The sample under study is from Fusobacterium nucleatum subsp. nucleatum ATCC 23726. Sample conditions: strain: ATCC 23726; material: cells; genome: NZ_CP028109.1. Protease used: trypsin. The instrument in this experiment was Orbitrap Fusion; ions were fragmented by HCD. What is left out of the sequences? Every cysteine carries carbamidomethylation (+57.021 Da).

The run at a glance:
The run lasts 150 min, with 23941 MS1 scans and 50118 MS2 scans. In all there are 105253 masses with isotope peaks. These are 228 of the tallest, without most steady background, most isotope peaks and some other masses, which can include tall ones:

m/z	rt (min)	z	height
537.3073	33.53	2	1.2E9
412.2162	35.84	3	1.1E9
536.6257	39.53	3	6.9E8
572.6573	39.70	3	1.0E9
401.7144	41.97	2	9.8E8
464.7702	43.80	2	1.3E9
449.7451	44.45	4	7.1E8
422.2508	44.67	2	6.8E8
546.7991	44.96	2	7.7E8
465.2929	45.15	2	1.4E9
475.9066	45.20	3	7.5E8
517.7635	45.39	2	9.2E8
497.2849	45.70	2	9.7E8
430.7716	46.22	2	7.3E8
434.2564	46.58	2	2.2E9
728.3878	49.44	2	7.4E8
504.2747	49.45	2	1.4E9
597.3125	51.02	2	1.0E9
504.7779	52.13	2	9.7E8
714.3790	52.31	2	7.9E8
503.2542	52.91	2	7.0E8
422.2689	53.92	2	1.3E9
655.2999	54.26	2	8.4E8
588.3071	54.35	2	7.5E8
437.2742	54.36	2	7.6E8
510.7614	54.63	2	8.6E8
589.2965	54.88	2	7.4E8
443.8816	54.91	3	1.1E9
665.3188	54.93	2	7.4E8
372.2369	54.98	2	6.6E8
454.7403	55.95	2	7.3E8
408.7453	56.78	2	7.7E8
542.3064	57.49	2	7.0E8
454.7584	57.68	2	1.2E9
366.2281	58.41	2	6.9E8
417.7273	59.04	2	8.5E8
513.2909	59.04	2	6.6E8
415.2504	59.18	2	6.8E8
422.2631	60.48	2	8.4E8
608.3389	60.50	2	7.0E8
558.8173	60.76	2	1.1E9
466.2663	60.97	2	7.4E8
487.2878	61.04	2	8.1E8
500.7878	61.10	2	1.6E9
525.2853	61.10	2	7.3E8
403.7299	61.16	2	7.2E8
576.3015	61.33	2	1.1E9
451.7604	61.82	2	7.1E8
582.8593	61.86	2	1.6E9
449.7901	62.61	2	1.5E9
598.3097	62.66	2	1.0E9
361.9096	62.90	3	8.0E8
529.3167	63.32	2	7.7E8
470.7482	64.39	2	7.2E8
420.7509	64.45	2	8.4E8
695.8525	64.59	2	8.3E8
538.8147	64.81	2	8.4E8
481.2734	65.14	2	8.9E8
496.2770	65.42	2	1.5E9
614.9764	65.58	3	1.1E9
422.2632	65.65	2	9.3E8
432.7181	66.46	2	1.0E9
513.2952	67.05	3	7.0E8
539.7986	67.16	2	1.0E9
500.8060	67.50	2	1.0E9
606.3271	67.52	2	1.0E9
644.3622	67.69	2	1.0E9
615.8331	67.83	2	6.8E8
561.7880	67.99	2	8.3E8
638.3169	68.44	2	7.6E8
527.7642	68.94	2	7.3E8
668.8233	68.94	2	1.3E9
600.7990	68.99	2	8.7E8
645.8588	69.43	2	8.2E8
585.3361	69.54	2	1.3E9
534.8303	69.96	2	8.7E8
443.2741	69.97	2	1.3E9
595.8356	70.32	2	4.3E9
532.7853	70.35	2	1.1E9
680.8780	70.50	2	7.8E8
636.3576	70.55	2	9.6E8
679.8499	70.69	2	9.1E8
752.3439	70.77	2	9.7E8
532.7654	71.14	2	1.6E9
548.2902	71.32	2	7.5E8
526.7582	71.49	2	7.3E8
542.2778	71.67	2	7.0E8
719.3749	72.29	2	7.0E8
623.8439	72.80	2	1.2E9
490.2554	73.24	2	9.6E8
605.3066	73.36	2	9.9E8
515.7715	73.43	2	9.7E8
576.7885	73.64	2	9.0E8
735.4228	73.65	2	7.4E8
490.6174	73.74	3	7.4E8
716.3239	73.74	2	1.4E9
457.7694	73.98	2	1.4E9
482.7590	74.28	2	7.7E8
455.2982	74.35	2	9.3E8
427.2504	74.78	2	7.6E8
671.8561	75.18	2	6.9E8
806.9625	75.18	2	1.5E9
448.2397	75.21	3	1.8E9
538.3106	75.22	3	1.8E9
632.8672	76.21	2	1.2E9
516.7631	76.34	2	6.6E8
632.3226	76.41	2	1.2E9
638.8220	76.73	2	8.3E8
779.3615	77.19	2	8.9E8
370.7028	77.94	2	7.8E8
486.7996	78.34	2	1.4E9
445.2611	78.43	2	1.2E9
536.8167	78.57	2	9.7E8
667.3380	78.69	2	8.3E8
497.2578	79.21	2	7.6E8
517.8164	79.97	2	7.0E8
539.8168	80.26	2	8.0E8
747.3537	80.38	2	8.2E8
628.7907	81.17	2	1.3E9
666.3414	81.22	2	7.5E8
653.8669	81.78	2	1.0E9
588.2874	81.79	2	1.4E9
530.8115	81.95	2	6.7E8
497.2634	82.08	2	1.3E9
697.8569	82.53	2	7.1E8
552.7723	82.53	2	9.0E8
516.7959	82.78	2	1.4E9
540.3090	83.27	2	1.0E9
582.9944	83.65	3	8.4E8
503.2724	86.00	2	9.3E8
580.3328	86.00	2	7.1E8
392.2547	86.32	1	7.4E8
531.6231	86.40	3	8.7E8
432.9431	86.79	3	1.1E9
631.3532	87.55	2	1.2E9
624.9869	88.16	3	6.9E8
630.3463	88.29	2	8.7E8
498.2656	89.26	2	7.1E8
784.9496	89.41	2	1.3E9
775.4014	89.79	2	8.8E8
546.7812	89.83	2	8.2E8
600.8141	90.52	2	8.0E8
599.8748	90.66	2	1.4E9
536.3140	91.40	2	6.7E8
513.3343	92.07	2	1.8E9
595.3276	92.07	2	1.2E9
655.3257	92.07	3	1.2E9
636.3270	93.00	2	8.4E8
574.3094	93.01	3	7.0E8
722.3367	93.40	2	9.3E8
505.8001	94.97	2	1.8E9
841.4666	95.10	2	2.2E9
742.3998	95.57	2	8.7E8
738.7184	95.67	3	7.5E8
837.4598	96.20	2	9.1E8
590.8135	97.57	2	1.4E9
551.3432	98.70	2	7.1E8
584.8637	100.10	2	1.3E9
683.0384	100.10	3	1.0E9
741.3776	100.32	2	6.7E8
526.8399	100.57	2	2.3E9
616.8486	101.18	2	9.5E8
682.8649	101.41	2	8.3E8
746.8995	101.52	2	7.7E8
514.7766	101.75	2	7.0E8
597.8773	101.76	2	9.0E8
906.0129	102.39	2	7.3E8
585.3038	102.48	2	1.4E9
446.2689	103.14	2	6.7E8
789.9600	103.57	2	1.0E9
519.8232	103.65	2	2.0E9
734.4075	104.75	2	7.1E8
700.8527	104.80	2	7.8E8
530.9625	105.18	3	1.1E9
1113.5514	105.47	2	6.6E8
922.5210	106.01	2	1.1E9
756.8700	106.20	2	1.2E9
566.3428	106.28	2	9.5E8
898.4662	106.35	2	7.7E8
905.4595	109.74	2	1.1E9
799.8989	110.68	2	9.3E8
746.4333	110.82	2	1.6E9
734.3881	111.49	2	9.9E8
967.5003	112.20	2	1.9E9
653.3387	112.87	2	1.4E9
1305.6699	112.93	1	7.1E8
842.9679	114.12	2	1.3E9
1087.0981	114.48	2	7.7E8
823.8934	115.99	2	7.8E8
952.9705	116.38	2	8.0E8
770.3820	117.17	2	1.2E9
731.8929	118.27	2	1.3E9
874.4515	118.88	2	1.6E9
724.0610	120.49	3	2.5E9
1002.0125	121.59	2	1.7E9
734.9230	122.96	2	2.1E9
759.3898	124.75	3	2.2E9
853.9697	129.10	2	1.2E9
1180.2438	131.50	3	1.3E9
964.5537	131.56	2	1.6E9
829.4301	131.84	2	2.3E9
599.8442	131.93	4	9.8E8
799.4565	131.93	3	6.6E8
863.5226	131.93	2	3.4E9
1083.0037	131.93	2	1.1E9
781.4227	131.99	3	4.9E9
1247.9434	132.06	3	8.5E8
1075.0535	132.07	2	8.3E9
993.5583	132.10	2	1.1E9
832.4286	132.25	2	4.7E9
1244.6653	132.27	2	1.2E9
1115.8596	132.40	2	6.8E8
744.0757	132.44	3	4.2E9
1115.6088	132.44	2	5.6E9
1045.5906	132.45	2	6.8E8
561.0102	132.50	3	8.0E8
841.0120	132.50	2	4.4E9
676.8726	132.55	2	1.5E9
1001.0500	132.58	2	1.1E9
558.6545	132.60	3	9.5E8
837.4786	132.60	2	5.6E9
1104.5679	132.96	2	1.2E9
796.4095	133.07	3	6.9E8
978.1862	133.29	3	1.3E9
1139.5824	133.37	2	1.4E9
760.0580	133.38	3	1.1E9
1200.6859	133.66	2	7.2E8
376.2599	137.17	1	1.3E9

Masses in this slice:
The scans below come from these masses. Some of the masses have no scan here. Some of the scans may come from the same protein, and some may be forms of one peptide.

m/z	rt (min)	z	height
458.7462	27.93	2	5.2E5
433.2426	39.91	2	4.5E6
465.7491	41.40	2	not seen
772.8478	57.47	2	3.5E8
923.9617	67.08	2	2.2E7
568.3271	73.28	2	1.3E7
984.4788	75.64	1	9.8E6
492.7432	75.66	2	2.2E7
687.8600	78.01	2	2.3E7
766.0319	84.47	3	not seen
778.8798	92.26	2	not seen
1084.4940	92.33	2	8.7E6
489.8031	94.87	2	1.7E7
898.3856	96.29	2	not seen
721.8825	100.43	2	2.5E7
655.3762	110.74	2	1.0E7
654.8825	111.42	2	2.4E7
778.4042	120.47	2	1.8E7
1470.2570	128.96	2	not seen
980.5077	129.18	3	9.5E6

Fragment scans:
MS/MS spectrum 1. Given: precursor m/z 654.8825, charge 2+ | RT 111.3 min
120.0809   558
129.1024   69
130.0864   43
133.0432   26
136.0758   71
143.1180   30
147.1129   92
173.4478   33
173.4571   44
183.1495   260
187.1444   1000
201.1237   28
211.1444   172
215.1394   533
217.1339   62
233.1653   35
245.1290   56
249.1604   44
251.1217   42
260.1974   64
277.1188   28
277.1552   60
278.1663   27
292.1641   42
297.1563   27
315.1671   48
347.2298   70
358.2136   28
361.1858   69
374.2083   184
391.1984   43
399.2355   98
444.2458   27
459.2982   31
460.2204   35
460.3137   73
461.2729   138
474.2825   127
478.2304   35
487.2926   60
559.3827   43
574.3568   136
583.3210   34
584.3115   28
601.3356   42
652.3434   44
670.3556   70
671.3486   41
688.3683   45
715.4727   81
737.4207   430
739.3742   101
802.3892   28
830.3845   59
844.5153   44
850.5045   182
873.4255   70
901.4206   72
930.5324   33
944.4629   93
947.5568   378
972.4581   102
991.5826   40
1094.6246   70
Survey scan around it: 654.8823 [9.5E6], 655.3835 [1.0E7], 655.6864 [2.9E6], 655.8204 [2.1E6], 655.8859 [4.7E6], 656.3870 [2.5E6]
Ranking:
  TLFPIYLNSLK (high, 99%)
From: BD-FAE-like domain-containing protein (HMPREF0397_0259, D5RAM4)
Ion assignments:
| m/z | ion |
|---|---|
| 147.1129 | y1 |
| 260.1974 | y2 |
| 347.2298 | y3 |
| 461.2729 | y4 |
| 574.3568 | y5 |
| 737.4207 | y6 |
| 850.5045 | y7 |
| 947.5568 | y8 |
| 474.2825 | y8^2 |
| 1094.6246 | y9 |
| 215.1394 | b2 |
| 129.1024 | y1-H2O |
| 130.0864 | y1-NH3 |
| 444.2458 | y4-NH3 |
| 930.5324 | y8-NH3 |
| 187.1444 | a2 |
| 183.1495 | internal PI-CO |
| 201.1237 | internal SL |
| 211.1444 | internal PI |
| 217.1339 | internal FP-CO |
| 245.1290 | internal FP |
| 249.1604 | internal IY-CO |
| 277.1552 | internal IY |
| 297.1563 | internal LNS-H2O |
| 315.1671 | internal LNS |
| 358.2136 | internal LFP |
| 374.2083 | internal PIY |
| 391.1984 | internal YLN |
| 478.2304 | internal YLNS |
| 487.2926 | internal PIYL |
| 601.3356 | internal PIYLN |
| 688.3683 | internal PIYLNS |
| 120.0809 | imm(F) |
| 136.0758 | imm(Y) |
Another precursor seems to contribute: RIEPSSCAAFEGVVSLLK, charge 3, m/z 655.02; its peaks: b3 399.2355, y4 460.3137, y5 559.3827, b5 583.3210, b6 670.3556, y7 715.4727, b7 830.3845, y8 844.5153, b8 901.4206, b9 972.4581, y9 991.5826

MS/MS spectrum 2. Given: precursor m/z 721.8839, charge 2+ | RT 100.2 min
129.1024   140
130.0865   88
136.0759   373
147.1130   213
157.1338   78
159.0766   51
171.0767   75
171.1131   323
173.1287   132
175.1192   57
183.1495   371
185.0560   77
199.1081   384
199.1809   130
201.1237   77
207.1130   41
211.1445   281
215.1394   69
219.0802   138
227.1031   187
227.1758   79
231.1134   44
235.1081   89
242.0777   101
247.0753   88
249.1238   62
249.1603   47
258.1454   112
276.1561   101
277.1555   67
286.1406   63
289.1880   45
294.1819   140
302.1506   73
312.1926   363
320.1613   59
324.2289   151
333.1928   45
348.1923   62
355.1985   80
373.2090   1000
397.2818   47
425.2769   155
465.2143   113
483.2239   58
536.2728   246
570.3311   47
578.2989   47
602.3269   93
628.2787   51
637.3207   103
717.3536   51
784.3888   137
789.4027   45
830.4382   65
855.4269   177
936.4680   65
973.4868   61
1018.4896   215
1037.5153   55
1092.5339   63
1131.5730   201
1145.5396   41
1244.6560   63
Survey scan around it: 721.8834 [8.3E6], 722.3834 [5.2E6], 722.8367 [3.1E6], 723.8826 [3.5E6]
Ranking:
  TPILYAFTYPEK (high, 99%)
From: 1-deoxy-D-xylulose 5-phosphate reductoisomerase (dxr, Q8R622)
Ion assignments:
| m/z | ion |
|---|---|
| 147.1130 | y1 |
| 276.1561 | y2 |
| 373.2090 | y3 |
| 536.2728 | y4 |
| 637.3207 | y5 |
| 784.3888 | y6 |
| 855.4269 | y7 |
| 1018.4896 | y8 |
| 1131.5730 | y9 |
| 1244.6560 | y10 |
| 199.1081 | b2 |
| 312.1926 | b3 |
| 425.2769 | b4 |
| 129.1024 | y1-H2O |
| 130.0865 | y1-NH3 |
| 258.1454 | y2-H2O |
| 355.1985 | y3-H2O |
| 294.1819 | b3-H2O |
| 570.3311 | b5-H2O |
| 171.1131 | a2 |
| 397.2818 | a4 |
| 183.1495 | internal PI-CO |
| 199.1809 | internal IL-CO |
| 207.1130 | internal YA-CO |
| 211.1445 | internal PI |
| 227.1031 | internal PE |
| 227.1758 | internal IL |
| 231.1134 | internal FT-H2O |
| 235.1081 | internal YA |
| 249.1238 | internal FT |
| 249.1603 | internal LY-CO |
| 277.1555 | internal LY |
| 302.1506 | internal AFT-H2O |
| 320.1613 | internal AFT |
| 324.2289 | internal PIL |
| 348.1923 | internal LYA |
| 483.2239 | internal YAFT |
| 136.0759 | imm(Y) |

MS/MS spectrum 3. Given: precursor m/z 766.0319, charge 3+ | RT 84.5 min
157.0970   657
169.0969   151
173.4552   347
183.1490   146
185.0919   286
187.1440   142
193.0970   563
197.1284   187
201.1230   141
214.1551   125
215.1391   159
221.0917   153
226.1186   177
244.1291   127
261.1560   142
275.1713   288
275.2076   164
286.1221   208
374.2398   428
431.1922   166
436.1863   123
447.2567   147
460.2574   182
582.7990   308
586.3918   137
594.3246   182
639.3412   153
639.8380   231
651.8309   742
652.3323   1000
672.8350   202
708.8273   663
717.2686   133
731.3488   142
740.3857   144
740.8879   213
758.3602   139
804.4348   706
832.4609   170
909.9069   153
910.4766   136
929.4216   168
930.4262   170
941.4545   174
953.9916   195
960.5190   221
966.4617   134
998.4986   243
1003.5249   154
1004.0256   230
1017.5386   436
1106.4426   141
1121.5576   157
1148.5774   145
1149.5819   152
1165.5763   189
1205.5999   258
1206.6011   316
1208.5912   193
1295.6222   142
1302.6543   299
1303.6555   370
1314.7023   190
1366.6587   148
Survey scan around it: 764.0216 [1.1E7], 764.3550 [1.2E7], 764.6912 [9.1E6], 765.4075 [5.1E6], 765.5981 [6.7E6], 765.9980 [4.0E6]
Ranking:
  SPPAFDSLDASSGENNLFGDKK (fairly high, 90%)
From: BD-FAE-like domain-containing protein (HMPREF0397_0259, D5RAM4)
Ion assignments:
| m/z | ion |
|---|---|
| 275.2076 | y2 |
| 447.2567 | y4 |
| 594.3246 | y5 |
| 1121.5576 | y10 |
| 1208.5912 | y11 |
| 1295.6222 | y12 |
| 1366.6587 | y13 |
| 185.0919 | b2 |
| 930.4262 | b9 |
| 157.0970 | a2 |

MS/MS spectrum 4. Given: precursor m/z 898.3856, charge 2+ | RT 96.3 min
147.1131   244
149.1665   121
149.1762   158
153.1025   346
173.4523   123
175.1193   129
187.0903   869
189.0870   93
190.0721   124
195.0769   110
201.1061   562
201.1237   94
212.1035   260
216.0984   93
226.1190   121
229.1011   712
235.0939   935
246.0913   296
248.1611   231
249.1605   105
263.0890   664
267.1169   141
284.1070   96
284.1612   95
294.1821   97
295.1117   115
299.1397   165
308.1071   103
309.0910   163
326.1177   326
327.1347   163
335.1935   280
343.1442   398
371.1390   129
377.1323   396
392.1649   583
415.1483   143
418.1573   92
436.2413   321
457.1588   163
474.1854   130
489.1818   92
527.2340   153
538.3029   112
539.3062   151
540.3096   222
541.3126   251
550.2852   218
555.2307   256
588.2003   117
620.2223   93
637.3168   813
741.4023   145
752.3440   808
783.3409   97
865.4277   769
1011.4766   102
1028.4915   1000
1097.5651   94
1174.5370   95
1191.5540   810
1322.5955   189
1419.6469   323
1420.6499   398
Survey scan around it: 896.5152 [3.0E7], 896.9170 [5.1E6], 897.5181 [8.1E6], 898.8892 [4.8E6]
Ranking:
  MMNPMYYIDSNTSTK (high, 99%)
From: BD-FAE-like domain-containing protein (HMPREF0397_0259, D5RAM4)
Ion assignments:
| m/z | ion |
|---|---|
| 147.1131 | y1 |
| 248.1611 | y2 |
| 335.1935 | y3 |
| 436.2413 | y4 |
| 550.2852 | y5 |
| 637.3168 | y6 |
| 752.3440 | y7 |
| 865.4277 | y8 |
| 1028.4915 | y9 |
| 1191.5540 | y10 |
| 1322.5955 | y11 |
| 1419.6469 | y12 |
| 263.0890 | b2 |
| 377.1323 | b3 |
| 474.1854 | b4 |
| 1174.5370 | y10-NH3 |
| 457.1588 | b4-NH3 |
| 588.2003 | b5-NH3 |
| 235.0939 | a2 |
| 189.0870 | internal TS |
| 201.1061 | internal PM-CO |
| 212.1035 | internal NP |
| 216.0984 | internal NT |
| 229.1011 | internal PM |
| 246.0913 | internal MN |
| 267.1169 | internal MY-CO |
| 295.1117 | internal MY |
| 299.1397 | internal YY-CO |
| 327.1347 | internal YY |
| 343.1442 | internal MNP |
| 392.1649 | internal PMY |
| 418.1573 | internal DSNT |
| 555.2307 | internal PMYY |
| 783.3409 | internal PMYYID |
| 1420.6499 | y12 isotope |

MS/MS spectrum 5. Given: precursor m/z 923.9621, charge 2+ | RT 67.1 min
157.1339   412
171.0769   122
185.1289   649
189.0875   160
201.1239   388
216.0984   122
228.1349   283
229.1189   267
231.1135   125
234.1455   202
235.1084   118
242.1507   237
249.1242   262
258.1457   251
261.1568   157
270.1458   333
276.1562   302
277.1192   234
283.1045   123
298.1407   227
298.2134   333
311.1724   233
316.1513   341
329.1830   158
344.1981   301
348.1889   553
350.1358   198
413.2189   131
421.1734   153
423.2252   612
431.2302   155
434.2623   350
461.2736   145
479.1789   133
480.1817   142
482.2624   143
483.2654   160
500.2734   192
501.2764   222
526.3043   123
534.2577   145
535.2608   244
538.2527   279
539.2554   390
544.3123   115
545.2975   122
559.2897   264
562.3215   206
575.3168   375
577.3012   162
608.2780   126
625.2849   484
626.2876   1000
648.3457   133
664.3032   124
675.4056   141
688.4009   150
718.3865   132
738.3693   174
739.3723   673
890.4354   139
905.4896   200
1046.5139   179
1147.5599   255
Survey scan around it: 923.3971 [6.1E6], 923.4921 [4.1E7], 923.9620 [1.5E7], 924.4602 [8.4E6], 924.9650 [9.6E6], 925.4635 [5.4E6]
Ranking:
  STVQGNLTNDEINISNK (high, 99%)
From: BD-FAE-like domain-containing protein (HMPREF0397_0259, D5RAM4)
Ion assignments:
| m/z | ion |
|---|---|
| 261.1568 | y2 |
| 348.1889 | y3 |
| 461.2736 | y4 |
| 575.3168 | y5 |
| 688.4009 | y6 |
| 1046.5139 | y9 |
| 1147.5599 | y10 |
| 189.0875 | b2 |
| 171.0769 | b2-H2O |
| 270.1458 | b3-H2O |

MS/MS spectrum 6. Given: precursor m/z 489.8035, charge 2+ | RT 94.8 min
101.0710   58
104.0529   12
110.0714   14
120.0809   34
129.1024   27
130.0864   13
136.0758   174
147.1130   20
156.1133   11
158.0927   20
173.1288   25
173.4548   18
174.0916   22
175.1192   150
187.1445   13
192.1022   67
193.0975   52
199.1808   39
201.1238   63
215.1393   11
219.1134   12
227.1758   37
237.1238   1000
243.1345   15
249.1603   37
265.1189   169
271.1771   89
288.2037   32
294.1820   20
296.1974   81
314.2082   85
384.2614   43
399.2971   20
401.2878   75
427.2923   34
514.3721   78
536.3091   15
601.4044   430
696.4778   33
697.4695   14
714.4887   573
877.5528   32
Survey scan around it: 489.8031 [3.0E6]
Ranking:
  TYLSIIIR (high, 99%)
From: BD-FAE-like domain-containing protein (HMPREF0397_0259, D5RAM4)
Ion assignments:
| m/z | ion |
|---|---|
| 175.1192 | y1 |
| 288.2037 | y2 |
| 401.2878 | y3 |
| 514.3721 | y4 |
| 601.4044 | y5 |
| 714.4887 | y6 |
| 877.5528 | y7 |
| 265.1189 | b2 |
| 158.0927 | y1-NH3 |
| 271.1771 | y2-NH3 |
| 384.2614 | y3-NH3 |
| 696.4778 | y6-H2O |
| 237.1238 | a2 |
| 173.1288 | internal LS-CO |
| 199.1808 | internal II-CO |
| 201.1238 | internal LS |
| 227.1758 | internal II |
| 296.1974 | internal LSI-H2O |
| 314.2082 | internal LSI |
| 427.2923 | internal LSII |
| 136.0758 | imm(Y) |

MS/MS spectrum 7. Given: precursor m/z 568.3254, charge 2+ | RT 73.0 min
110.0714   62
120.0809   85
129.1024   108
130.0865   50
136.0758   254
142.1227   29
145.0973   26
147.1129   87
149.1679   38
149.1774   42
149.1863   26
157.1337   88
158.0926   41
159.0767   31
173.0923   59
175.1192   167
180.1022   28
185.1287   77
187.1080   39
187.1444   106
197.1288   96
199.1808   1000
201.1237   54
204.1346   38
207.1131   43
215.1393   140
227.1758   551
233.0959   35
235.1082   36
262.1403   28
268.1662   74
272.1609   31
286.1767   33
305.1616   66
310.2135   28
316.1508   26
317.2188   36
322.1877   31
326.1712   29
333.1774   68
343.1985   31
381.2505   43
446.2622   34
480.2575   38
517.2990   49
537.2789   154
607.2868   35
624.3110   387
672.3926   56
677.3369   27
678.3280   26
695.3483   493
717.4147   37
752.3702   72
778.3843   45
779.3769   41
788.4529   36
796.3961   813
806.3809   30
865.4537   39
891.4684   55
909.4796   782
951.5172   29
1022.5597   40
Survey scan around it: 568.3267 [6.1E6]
Ranking:
  LIITASGGTFR (high, 99%)
From: 1-deoxy-D-xylulose 5-phosphate reductoisomerase (dxr, Q8R622)
Ion assignments:
| m/z | ion |
|---|---|
| 175.1192 | y1 |
| 322.1877 | y2 |
| 480.2575 | y4 |
| 537.2789 | y5 |
| 624.3110 | y6 |
| 695.3483 | y7 |
| 796.3961 | y8 |
| 909.4796 | y9 |
| 1022.5597 | y10 |
| 227.1758 | b2 |
| 158.0926 | y1-NH3 |
| 305.1616 | y2-NH3 |
| 607.2868 | y6-NH3 |
| 677.3369 | y7-H2O |
| 678.3280 | y7-NH3 |
| 778.3843 | y8-H2O |
| 779.3769 | y8-NH3 |
| 891.4684 | y9-H2O |
| 199.1808 | a2 |
| 145.0973 | internal TA-CO |
| 159.0767 | internal AS |
| 173.0923 | internal TA |
| 187.1444 | internal IT-CO |
| 197.1288 | internal IT-H2O |
| 215.1393 | internal IT |
| 268.1662 | internal ITA-H2O |
| 286.1767 | internal ITA |
| 120.0809 | imm(F) |

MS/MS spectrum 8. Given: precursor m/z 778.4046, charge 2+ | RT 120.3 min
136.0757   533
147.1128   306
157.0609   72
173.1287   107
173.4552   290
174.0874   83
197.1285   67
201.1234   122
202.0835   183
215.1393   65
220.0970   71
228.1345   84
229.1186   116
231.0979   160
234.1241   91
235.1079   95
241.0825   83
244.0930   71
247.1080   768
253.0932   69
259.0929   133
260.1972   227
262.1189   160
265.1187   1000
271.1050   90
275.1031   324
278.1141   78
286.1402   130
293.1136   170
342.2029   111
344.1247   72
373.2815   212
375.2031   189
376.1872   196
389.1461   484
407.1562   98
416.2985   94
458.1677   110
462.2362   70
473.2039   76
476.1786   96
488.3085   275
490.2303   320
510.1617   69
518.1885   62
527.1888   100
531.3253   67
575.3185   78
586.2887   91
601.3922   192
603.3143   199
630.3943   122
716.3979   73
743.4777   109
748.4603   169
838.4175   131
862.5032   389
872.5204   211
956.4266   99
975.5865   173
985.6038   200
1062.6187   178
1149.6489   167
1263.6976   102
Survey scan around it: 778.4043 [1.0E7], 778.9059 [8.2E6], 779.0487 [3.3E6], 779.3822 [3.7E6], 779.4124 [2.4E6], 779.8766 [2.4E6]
Ranking:
  EYNSSINFLDLIK (high, 99%)
From: 1-deoxy-D-xylulose 5-phosphate reductoisomerase (dxr, Q8R622)
Ion assignments:
| m/z | ion |
|---|---|
| 147.1128 | y1 |
| 260.1972 | y2 |
| 373.2815 | y3 |
| 488.3085 | y4 |
| 601.3922 | y5 |
| 748.4603 | y6 |
| 862.5032 | y7 |
| 975.5865 | y8 |
| 1062.6187 | y9 |
| 1149.6489 | y10 |
| 1263.6976 | y11 |
| 293.1136 | b2 |
| 407.1562 | b3 |
| 275.1031 | b2-H2O |
| 389.1461 | b3-H2O |
| 476.1786 | b4-H2O |
| 265.1187 | a2 |
| 173.1287 | internal SI-CO |
| 174.0874 | internal NS-CO |
| 201.1234 | internal SI |
| 202.0835 | internal NS |
| 228.1345 | internal IN |
| 229.1186 | internal LD |
| 234.1241 | internal NF-CO |
| 262.1189 | internal NF |
| 278.1141 | internal YN |
| 342.2029 | internal LDL |
| 375.2031 | internal INF |
| 376.1872 | internal FLD |
| 462.2362 | internal SINF |
| 490.2303 | internal NFLD |
| 136.0757 | imm(Y) |
Another precursor seems to contribute: EELGDFSQDDDVIEIVDRLK, charge 3, m/z 779.05; its peaks: b2 259.0929, y3 416.2985, y4 531.3253, y5 630.3943, y6 743.4777, y7 872.5204, y8 985.6038

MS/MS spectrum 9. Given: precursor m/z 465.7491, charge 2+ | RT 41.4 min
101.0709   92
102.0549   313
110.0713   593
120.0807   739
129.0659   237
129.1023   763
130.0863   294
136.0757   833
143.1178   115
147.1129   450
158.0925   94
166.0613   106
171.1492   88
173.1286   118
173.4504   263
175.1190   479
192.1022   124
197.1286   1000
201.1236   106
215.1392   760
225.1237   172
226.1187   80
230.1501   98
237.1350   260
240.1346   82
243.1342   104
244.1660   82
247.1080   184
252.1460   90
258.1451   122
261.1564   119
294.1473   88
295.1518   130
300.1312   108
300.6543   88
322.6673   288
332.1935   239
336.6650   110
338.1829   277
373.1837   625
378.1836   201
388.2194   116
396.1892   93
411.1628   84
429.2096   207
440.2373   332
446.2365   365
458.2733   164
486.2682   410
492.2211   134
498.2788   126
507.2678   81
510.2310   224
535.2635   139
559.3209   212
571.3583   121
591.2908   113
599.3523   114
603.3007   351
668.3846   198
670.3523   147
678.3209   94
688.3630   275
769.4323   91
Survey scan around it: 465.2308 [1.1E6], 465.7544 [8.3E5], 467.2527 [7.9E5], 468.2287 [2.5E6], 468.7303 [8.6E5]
Ranking:
  EIEINGQK (high, 99%)
From: BD-FAE-like domain-containing protein (HMPREF0397_0259, D5RAM4)
Ion assignments:
| m/z | ion |
|---|---|
| 147.1129 | y1 |
| 332.1935 | y3 |
| 446.2365 | y4 |
| 559.3209 | y5 |
| 688.3630 | y6 |
| 243.1342 | b2 |
| 129.1023 | y1-H2O |
| 130.0863 | y1-NH3 |
| 258.1451 | y2-NH3 |
| 429.2096 | y4-NH3 |
| 670.3523 | y6-H2O |
| 225.1237 | b2-H2O |
| 102.0549 | a1 |
| 215.1392 | a2 |
| 300.1312 | internal NGQ |
| 101.0709 | imm(Q) |
Another precursor seems to contribute: VHTGDPAIYGAHR, charge 3, m/z 465.24; its peaks: y1 175.1190, b2 237.1350, b3 338.1829, y4 440.2373, b5 510.2310, y5 603.3007, b7 678.3209

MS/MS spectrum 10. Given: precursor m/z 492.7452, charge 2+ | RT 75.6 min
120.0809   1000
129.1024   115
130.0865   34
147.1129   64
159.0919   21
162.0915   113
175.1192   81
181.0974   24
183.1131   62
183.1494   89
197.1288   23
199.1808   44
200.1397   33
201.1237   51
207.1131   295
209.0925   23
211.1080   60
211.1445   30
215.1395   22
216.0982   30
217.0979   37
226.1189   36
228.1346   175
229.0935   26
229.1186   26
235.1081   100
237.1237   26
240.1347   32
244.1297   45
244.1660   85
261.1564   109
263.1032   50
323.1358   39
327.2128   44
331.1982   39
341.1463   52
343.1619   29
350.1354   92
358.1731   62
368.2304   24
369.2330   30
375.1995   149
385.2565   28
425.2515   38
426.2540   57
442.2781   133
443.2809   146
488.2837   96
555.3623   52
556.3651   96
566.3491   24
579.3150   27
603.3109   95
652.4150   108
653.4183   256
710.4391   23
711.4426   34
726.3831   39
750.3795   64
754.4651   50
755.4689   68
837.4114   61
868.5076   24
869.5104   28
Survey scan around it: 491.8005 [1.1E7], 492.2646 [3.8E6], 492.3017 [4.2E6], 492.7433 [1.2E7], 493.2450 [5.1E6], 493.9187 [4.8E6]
Ranking:
  FSFDINNK (high, 99%)
From: BD-FAE-like domain-containing protein (HMPREF0397_0259, D5RAM4)
Ion assignments:
| m/z | ion |
|---|---|
| 147.1129 | y1 |
| 261.1564 | y2 |
| 375.1995 | y3 |
| 488.2837 | y4 |
| 603.3109 | y5 |
| 750.3795 | y6 |
| 837.4114 | y7 |
| 235.1081 | b2 |
| 129.1024 | y1-H2O |
| 130.0865 | y1-NH3 |
| 244.1297 | y2-NH3 |
| 358.1731 | y3-NH3 |
| 217.0979 | b2-H2O |
| 207.1131 | a2 |
| 200.1397 | internal IN-CO |
| 201.1237 | internal DI-CO |
| 228.1346 | internal IN |
| 229.0935 | internal NN |
| 229.1186 | internal DI |
| 263.1032 | internal FD |
| 343.1619 | internal DIN |
| 350.1354 | internal SFD |
| 120.0809 | imm(F) |

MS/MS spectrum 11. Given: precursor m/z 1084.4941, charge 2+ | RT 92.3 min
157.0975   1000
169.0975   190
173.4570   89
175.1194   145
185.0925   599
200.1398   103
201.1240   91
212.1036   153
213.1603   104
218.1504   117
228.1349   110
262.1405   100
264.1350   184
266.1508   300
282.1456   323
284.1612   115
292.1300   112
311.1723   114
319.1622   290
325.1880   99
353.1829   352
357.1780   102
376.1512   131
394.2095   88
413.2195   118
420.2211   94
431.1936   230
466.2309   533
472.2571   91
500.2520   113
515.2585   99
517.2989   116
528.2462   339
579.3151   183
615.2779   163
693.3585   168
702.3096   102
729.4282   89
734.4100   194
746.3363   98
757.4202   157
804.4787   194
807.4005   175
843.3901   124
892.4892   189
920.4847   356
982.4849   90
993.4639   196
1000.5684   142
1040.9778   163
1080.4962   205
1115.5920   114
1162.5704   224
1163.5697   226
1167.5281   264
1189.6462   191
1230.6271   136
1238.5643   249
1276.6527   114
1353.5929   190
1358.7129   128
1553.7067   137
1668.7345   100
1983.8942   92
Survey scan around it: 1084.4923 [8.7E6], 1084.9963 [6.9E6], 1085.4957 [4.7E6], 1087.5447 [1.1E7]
Compared with scan 3, this peptide measures about 128.10 Da lighter. The peaks in common include that scan's b2. Moved by the same mass: that scan's y4 to 319.1622 (y3 here), y5 to 466.2309 (y4 here), y10 to 993.4639 (y9 here), y11 to 1080.4962 (y10 here), y12 to 1167.5281 (y11 here).
Ranking:
  SPPAFDSLDASSGENNLFGDK (high, 99%)
From: BD-FAE-like domain-containing protein (HMPREF0397_0259, D5RAM4)
Ion assignments:
| m/z | ion |
|---|---|
| 262.1405 | y2 |
| 319.1622 | y3 |
| 466.2309 | y4 |
| 579.3151 | y5 |
| 693.3585 | y6 |
| 807.4005 | y7 |
| 993.4639 | y9 |
| 1080.4962 | y10 |
| 1167.5281 | y11 |
| 1238.5643 | y12 |
| 1353.5929 | y13 |
| 1553.7067 | y15 |
| 1668.7345 | y16 |
| 1983.8942 | y19 |
| 1040.9778 | y20^2 |
| 185.0925 | b2 |
| 282.1456 | b3 |
| 353.1829 | b4 |
| 500.2520 | b5 |
| 615.2779 | b6 |
| 702.3096 | b7 |
| 264.1350 | b3-H2O |
| 157.0975 | a2 |
| 325.1880 | a4 |
| 472.2571 | a5 |
| 169.0975 | internal PA |
| 200.1398 | internal NL-CO |
| 201.1240 | internal SL |
| 228.1349 | internal NL |
| 266.1508 | internal PPA |
| 413.2195 | internal PPAF |
| 431.1936 | internal PAFD |
| 528.2462 | internal PPAFD |

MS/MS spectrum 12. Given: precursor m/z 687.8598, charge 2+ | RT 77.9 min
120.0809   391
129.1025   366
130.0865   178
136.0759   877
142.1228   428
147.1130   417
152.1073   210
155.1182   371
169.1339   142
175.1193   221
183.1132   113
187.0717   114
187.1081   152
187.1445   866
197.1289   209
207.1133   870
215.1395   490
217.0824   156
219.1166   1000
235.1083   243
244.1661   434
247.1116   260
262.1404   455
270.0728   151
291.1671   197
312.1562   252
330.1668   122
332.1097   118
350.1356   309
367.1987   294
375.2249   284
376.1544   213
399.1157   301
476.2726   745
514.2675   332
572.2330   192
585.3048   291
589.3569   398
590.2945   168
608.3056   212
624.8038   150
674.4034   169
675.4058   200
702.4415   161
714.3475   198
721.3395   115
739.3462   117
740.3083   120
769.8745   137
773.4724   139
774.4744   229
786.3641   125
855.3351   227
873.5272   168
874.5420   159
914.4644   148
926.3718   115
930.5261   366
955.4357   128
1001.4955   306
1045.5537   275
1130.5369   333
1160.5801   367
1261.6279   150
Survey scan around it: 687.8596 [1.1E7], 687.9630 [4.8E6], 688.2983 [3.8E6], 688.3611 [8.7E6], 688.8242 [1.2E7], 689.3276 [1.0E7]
Ranking:
  LTDDGGNLLTLDK (high, 99%)
From: BD-FAE-like domain-containing protein (HMPREF0397_0259, D5RAM4)
Ion assignments:
| m/z | ion |
|---|---|
| 147.1130 | y1 |
| 262.1404 | y2 |
| 375.2249 | y3 |
| 476.2726 | y4 |
| 589.3569 | y5 |
| 702.4415 | y6 |
| 930.5261 | y9 |
| 1045.5537 | y10 |
| 1160.5801 | y11 |
| 1261.6279 | y12 |
| 215.1395 | b2 |
| 330.1668 | b3 |
| 786.3641 | b8 |
| 129.1025 | y1-H2O |
| 130.0865 | y1-NH3 |
| 197.1289 | b2-H2O |
| 312.1562 | b3-H2O |
| 187.1445 | a2 |
| 332.1097 | internal TDD |
Another precursor seems to contribute: M(ox)VESSLEAFGYK, charge 2, m/z 688.82; its peaks: b2 247.1116, y3 367.1987, b3 376.1544, y4 514.2675, y5 585.3048, y6 714.3475, y8 914.4644, y9 1001.4955, y10 1130.5369

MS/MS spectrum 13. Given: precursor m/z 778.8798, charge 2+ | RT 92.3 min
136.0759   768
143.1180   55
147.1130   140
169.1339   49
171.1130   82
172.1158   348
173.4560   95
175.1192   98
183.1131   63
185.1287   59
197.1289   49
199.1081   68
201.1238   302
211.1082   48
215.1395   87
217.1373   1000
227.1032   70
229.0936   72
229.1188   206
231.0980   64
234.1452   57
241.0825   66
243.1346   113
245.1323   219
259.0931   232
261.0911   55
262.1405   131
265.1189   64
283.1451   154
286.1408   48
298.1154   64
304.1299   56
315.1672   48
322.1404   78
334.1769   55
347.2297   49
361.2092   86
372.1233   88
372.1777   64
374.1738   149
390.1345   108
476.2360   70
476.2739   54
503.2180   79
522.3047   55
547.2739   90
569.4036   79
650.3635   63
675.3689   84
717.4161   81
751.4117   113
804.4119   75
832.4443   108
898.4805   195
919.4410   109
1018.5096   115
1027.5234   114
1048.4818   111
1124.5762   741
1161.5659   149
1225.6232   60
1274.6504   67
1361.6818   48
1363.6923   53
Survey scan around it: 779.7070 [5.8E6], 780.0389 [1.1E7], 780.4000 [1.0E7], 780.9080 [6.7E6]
Ranking:
  EVYFGEN(deam)GLAELSK (fairly high, 95%)
From: 1-deoxy-D-xylulose 5-phosphate reductoisomerase (dxr, Q8R622)
Ion assignments:
| m/z | ion |
|---|---|
| 147.1130 | y1 |
| 234.1452 | y2 |
| 347.2297 | y3 |
| 476.2739 | y4 |
| 717.4161 | y7 |
| 832.4443 | y8 |
| 1018.5096 | y10 |
| 229.1188 | b2 |
| 211.1082 | b2-H2O |
| 374.1738 | b3-H2O |
| 201.1238 | a2 |
| 286.1408 | internal N(deam)GL |
| 136.0759 | imm(Y) |

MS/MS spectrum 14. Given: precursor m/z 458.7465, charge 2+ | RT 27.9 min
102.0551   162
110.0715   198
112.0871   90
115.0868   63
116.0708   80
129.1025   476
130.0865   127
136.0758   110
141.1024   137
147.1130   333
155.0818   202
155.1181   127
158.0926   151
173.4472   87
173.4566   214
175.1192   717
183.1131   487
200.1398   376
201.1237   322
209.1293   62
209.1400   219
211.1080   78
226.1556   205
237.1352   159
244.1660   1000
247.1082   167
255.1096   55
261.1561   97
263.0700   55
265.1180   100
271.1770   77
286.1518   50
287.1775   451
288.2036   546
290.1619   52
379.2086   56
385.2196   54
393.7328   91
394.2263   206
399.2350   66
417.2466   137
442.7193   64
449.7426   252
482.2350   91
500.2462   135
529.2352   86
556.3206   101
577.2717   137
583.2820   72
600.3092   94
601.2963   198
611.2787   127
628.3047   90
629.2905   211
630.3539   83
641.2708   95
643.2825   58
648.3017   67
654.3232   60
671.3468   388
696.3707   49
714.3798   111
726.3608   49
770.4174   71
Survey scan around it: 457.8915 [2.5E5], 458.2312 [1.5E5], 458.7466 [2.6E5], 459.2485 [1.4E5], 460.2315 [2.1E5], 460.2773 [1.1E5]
Ranking:
  EVDREIR (fairly high, 95%)
From: 1-deoxy-D-xylulose 5-phosphate reductoisomerase (dxr, Q8R622)
Ion assignments:
| m/z | ion |
|---|---|
| 175.1192 | y1 |
| 288.2036 | y2 |
| 417.2466 | y3 |
| 287.1775 | y4^2 |
| 394.2263 | y6^2 |
| 500.2462 | b4 |
| 629.2905 | b5 |
| 158.0926 | y1-NH3 |
| 271.1770 | y2-NH3 |
| 399.2350 | y3-H2O |
| 556.3206 | y4-NH3 |
| 671.3468 | y5-NH3 |
| 770.4174 | y6-NH3 |
| 385.2196 | y6-H2O^2 |
| 211.1080 | b2-H2O |
| 482.2350 | b4-H2O |
| 611.2787 | b5-H2O |
| 102.0551 | a1 |
| 201.1237 | a2 |
| 601.2963 | a5 |
| 449.7426 | p-H2O^2 |
| 112.0871 | imm(R-NH3) |

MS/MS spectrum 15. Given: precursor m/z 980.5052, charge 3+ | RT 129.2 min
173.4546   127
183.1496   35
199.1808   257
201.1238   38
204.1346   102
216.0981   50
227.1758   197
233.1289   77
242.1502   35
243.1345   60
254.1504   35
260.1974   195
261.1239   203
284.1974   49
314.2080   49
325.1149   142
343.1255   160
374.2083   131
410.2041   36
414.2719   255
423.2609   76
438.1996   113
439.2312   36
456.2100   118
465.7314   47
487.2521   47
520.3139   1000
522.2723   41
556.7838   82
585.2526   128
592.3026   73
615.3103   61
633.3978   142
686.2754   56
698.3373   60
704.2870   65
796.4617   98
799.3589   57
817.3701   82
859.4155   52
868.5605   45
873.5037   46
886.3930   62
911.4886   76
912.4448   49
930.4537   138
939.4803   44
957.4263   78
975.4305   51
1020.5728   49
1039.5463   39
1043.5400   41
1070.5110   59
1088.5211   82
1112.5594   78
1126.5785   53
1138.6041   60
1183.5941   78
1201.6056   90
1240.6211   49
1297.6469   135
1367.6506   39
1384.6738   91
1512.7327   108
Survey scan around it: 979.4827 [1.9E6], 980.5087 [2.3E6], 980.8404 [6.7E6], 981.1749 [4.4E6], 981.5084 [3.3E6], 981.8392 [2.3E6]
Ranking:
  IISN(deam)GTSAGGALSALLGASGNSQDYLPYLK (fairly high, 90%)
From: BD-FAE-like domain-containing protein (HMPREF0397_0259, D5RAM4)
Ion assignments:
| m/z | ion |
|---|---|
| 260.1974 | y2 |
| 423.2609 | y3 |
| 520.3139 | y4 |
| 633.3978 | y5 |
| 796.4617 | y6 |
| 911.4886 | y7 |
| 1039.5463 | y8 |
| 1126.5785 | y9 |
| 1240.6211 | y10 |
| 1297.6469 | y11 |
| 1384.6738 | y12 |
| 1512.7327 | y14 |
| 227.1758 | b2 |
| 314.2080 | b3 |
| 859.4155 | b10 |
| 930.4537 | b11 |
| 1043.5400 | b12 |
| 1201.6056 | b14 |
| 1367.6506 | y12-NH3 |
| 912.4448 | b11-H2O |
| 1112.5594 | b13-H2O |
| 1183.5941 | b14-H2O |
| 199.1808 | a2 |
| 201.1238 | internal IS |
| 216.0981 | internal SQ |
| 233.1289 | internal PY-CO |
| 242.1502 | internal GAL |
| 261.1239 | internal PY |
| 284.1974 | internal LLG |
| 374.2083 | internal YLP |

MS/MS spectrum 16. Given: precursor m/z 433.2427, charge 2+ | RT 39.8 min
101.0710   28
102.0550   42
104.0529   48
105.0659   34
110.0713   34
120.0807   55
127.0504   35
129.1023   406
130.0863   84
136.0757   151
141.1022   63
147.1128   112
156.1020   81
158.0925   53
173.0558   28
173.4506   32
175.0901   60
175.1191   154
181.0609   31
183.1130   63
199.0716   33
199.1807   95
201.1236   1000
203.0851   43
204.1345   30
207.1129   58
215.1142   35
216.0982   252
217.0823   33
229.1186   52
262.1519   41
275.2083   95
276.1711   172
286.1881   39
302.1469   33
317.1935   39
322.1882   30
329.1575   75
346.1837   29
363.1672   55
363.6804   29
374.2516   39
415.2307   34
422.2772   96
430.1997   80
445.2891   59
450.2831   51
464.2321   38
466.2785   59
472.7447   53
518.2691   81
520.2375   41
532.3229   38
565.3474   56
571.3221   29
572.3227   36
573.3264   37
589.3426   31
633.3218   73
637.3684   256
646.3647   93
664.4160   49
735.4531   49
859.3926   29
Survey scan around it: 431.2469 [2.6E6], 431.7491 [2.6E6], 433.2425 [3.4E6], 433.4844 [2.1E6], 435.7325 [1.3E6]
Ranking:
  DISQFKK (very low, 30%)
  something else (medium, 70%)
From: BD-FAE-like domain-containing protein (HMPREF0397_0259, D5RAM4), if the peptide is right
Ion assignments:
| m/z | ion |
|---|---|
| 147.1128 | y1 |
| 275.2083 | y2 |
| 422.2772 | y3 |
| 637.3684 | y5 |
| 229.1186 | b2 |
| 129.1023 | y1-H2O |
| 130.0863 | y1-NH3 |
| 532.3229 | y4-H2O |
| 201.1236 | a2 |
| 363.1672 | internal SQF |
| 101.0710 | imm(Q) |
| 120.0807 | imm(F) |
Another precursor seems to contribute: MAVVYKR, charge 2, m/z 433.75; its peaks: y1 175.1191, b2 203.0851, y3 466.2785, y4 565.3474, y5 664.4160, y6 735.4531

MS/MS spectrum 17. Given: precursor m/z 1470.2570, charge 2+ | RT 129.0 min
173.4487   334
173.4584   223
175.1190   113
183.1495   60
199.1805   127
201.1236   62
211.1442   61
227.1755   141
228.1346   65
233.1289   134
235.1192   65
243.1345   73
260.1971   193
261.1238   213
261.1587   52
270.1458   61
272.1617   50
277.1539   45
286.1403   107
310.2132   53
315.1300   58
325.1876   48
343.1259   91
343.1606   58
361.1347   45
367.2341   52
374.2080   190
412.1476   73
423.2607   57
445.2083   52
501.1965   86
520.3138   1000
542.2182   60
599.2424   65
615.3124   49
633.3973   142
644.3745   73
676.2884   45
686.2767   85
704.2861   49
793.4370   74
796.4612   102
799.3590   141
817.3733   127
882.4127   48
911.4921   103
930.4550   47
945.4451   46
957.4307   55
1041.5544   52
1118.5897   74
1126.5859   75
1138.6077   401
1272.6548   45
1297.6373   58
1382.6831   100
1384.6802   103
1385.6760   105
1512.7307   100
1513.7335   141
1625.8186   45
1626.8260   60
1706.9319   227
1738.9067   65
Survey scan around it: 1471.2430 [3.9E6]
Same neutral mass as scan 15, at another charge and at about the same time. Recurring here: scan 15's y4, y5, y6, y7, y9, y11, y12 and y14.
Ranking:
  IISN(deam)GTSAGGALSALLGASGNSQDYLPYLK (fairly high, 90%)
From: BD-FAE-like domain-containing protein (HMPREF0397_0259, D5RAM4)
Ion assignments:
| m/z | ion |
|---|---|
| 260.1971 | y2 |
| 423.2607 | y3 |
| 520.3138 | y4 |
| 633.3973 | y5 |
| 796.4612 | y6 |
| 911.4921 | y7 |
| 1126.5859 | y9 |
| 1297.6373 | y11 |
| 1384.6802 | y12 |
| 1512.7307 | y14 |
| 1625.8186 | y15 |
| 1738.9067 | y16 |
| 227.1755 | b2 |
| 930.4550 | b11 |
| 199.1805 | a2 |
| 272.1617 | internal ALS |
| 361.1347 | internal SN(deam)GT |
| 374.2080 | internal YLP |
| 1385.6760 | y12 isotope |
| 1513.7335 | y14 isotope |
| 1626.8260 | y15 isotope |

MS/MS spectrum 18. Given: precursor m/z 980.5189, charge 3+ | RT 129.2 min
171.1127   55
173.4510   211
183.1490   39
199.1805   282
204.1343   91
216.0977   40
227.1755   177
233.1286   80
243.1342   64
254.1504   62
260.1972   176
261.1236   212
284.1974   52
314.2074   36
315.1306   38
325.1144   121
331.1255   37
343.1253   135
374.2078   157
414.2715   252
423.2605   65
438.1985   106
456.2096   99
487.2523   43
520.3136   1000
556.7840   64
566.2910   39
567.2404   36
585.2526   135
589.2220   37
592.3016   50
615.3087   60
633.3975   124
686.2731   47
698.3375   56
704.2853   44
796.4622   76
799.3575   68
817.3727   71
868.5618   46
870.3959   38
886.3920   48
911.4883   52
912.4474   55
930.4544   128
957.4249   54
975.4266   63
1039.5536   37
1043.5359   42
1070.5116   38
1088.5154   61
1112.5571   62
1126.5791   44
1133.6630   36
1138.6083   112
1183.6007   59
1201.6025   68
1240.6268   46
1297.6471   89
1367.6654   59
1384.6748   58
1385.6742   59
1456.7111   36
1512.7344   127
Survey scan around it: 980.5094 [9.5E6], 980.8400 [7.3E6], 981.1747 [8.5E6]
The same neutral mass as scan 17, in a different charge state and at about the same time. Recurring here: that scan's y4, y5, y6, y7, y9, y11, y12 and y14.
Ranking:
  IISN(deam)GTSAGGALSALLGASGNSQDYLPYLK (fairly high, 90%)
From: BD-FAE-like domain-containing protein (HMPREF0397_0259, D5RAM4)
Ion assignments:
| m/z | ion |
|---|---|
| 260.1972 | y2 |
| 423.2605 | y3 |
| 520.3136 | y4 |
| 633.3975 | y5 |
| 796.4622 | y6 |
| 911.4883 | y7 |
| 1039.5536 | y8 |
| 1126.5791 | y9 |
| 1240.6268 | y10 |
| 1297.6471 | y11 |
| 1384.6748 | y12 |
| 1512.7344 | y14 |
| 227.1755 | b2 |
| 314.2074 | b3 |
| 930.4544 | b11 |
| 1043.5359 | b12 |
| 1201.6025 | b14 |
| 912.4474 | b11-H2O |
| 1112.5571 | b13-H2O |
| 1183.6007 | b14-H2O |
| 199.1805 | a2 |
| 171.1127 | internal LG |
| 216.0977 | internal SQ |
| 233.1286 | internal PY-CO |
| 261.1236 | internal PY |
| 284.1974 | internal LLG |
| 331.1255 | internal SQD |
| 374.2078 | internal YLP |
| 1385.6742 | y12 isotope |

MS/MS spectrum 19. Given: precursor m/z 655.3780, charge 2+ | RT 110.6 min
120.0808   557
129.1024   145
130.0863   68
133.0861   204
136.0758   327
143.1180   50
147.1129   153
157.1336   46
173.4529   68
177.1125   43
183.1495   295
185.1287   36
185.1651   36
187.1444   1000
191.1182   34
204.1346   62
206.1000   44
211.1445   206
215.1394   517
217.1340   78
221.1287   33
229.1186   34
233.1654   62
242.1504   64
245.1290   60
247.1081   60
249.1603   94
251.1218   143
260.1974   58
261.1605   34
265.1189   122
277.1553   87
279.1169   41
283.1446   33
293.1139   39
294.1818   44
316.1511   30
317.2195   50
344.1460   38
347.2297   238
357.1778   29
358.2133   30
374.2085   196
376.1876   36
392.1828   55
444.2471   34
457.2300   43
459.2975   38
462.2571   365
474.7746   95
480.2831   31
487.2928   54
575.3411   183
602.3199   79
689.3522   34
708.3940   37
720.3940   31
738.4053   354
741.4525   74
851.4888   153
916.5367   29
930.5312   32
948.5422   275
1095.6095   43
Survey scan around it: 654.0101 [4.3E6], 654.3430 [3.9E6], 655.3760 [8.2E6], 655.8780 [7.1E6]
Compared with scan 1, this peptide measures about 0.99 Da heavier. Recurring here: scan 1's b2, y1, y2 and y3. Shifted by that mass: scan 1's y4 to 462.2571, y5 to 575.3411, y6 to 738.4053, y7 to 851.4888, y8 to 948.5422.
Ranking:
  TLFPIYLN(deam)SLK (high, 99%)
From: BD-FAE-like domain-containing protein (HMPREF0397_0259, D5RAM4)
Ion assignments:
| m/z | ion |
|---|---|
| 147.1129 | y1 |
| 260.1974 | y2 |
| 347.2297 | y3 |
| 462.2571 | y4 |
| 575.3411 | y5 |
| 738.4053 | y6 |
| 851.4888 | y7 |
| 948.5422 | y8 |
| 474.7746 | y8^2 |
| 1095.6095 | y9 |
| 215.1394 | b2 |
| 129.1024 | y1-H2O |
| 130.0863 | y1-NH3 |
| 444.2471 | y4-H2O |
| 720.3940 | y6-H2O |
| 930.5312 | y8-H2O |
| 187.1444 | a2 |
| 183.1495 | internal PI-CO |
| 211.1445 | internal PI |
| 217.1340 | internal FP-CO |
| 229.1186 | internal LN(deam) |
| 233.1654 | internal LF-CO |
| 245.1290 | internal FP |
| 249.1603 | internal IY-CO |
| 261.1605 | internal LF |
| 277.1553 | internal IY |
| 316.1511 | internal LN(deam)S |
| 358.2133 | internal LFP |
| 374.2085 | internal PIY |
| 392.1828 | internal YLN(deam) |
| 487.2928 | internal PIYL |
| 602.3199 | internal PIYLN(deam) |
| 689.3522 | internal PIYLN(deam)S |
| 120.0808 | imm(F) |
| 136.0758 | imm(Y) |

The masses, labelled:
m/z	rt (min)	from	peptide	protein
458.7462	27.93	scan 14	EVDREIR	dxr
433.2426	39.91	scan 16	DISQFKK (only a guess)	BD-FAE-like domain-containing protein (D5RAM4), if the peptide is right
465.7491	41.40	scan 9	EIEINGQK	BD-FAE-like domain-containing protein (D5RAM4)
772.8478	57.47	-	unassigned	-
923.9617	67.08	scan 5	STVQGNLTNDEINISNK	BD-FAE-like domain-containing protein (D5RAM4)
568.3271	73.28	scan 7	LIITASGGTFR	dxr
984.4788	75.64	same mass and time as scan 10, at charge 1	FSFDINNK	BD-FAE-like domain-containing protein (D5RAM4)
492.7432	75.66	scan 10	FSFDINNK	BD-FAE-like domain-containing protein (D5RAM4)
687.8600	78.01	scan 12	LTDDGGNLLTLDK	BD-FAE-like domain-containing protein (D5RAM4)
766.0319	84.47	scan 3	SPPAFDSLDASSGENNLFGDKK	BD-FAE-like domain-containing protein (D5RAM4)
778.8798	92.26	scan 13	EVYFGEN(deam)GLAELSK	dxr
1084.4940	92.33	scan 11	SPPAFDSLDASSGENNLFGDK	BD-FAE-like domain-containing protein (D5RAM4)
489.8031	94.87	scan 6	TYLSIIIR	BD-FAE-like domain-containing protein (D5RAM4)
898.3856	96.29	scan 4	MMNPMYYIDSNTSTK	BD-FAE-like domain-containing protein (D5RAM4)
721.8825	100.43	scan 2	TPILYAFTYPEK	dxr
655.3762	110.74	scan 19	TLFPIYLN(deam)SLK	BD-FAE-like domain-containing protein (D5RAM4)
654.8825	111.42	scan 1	TLFPIYLNSLK	BD-FAE-like domain-containing protein (D5RAM4)
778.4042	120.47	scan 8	EYNSSINFLDLIK	dxr
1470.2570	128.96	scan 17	IISN(deam)GTSAGGALSALLGASGNSQDYLPYLK	BD-FAE-like domain-containing protein (D5RAM4)
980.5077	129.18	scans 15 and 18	IISN(deam)GTSAGGALSALLGASGNSQDYLPYLK	BD-FAE-like domain-containing protein (D5RAM4)

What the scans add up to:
- Scans 1, 3, 4, 5, 6, 9, 10, 11, 12, 15, 17, 18 and 19: 10 peptides of BD-FAE-like domain-containing protein (HMPREF0397_0259, D5RAM4). These scans cover residues 44-51, 185-214, 276-292, 295-318, 326-333, 377-398, 407-414 and 445-459 of its 521 residues. Scan 16 may belong here too.
- Scans 2, 7, 8, 13 and 14: 5 peptides of 1-deoxy-D-xylulose 5-phosphate reductoisomerase (dxr, Q8R622). These scans cover residues 74-87, 169-179, 266-290 and 372-378 of its 387 residues.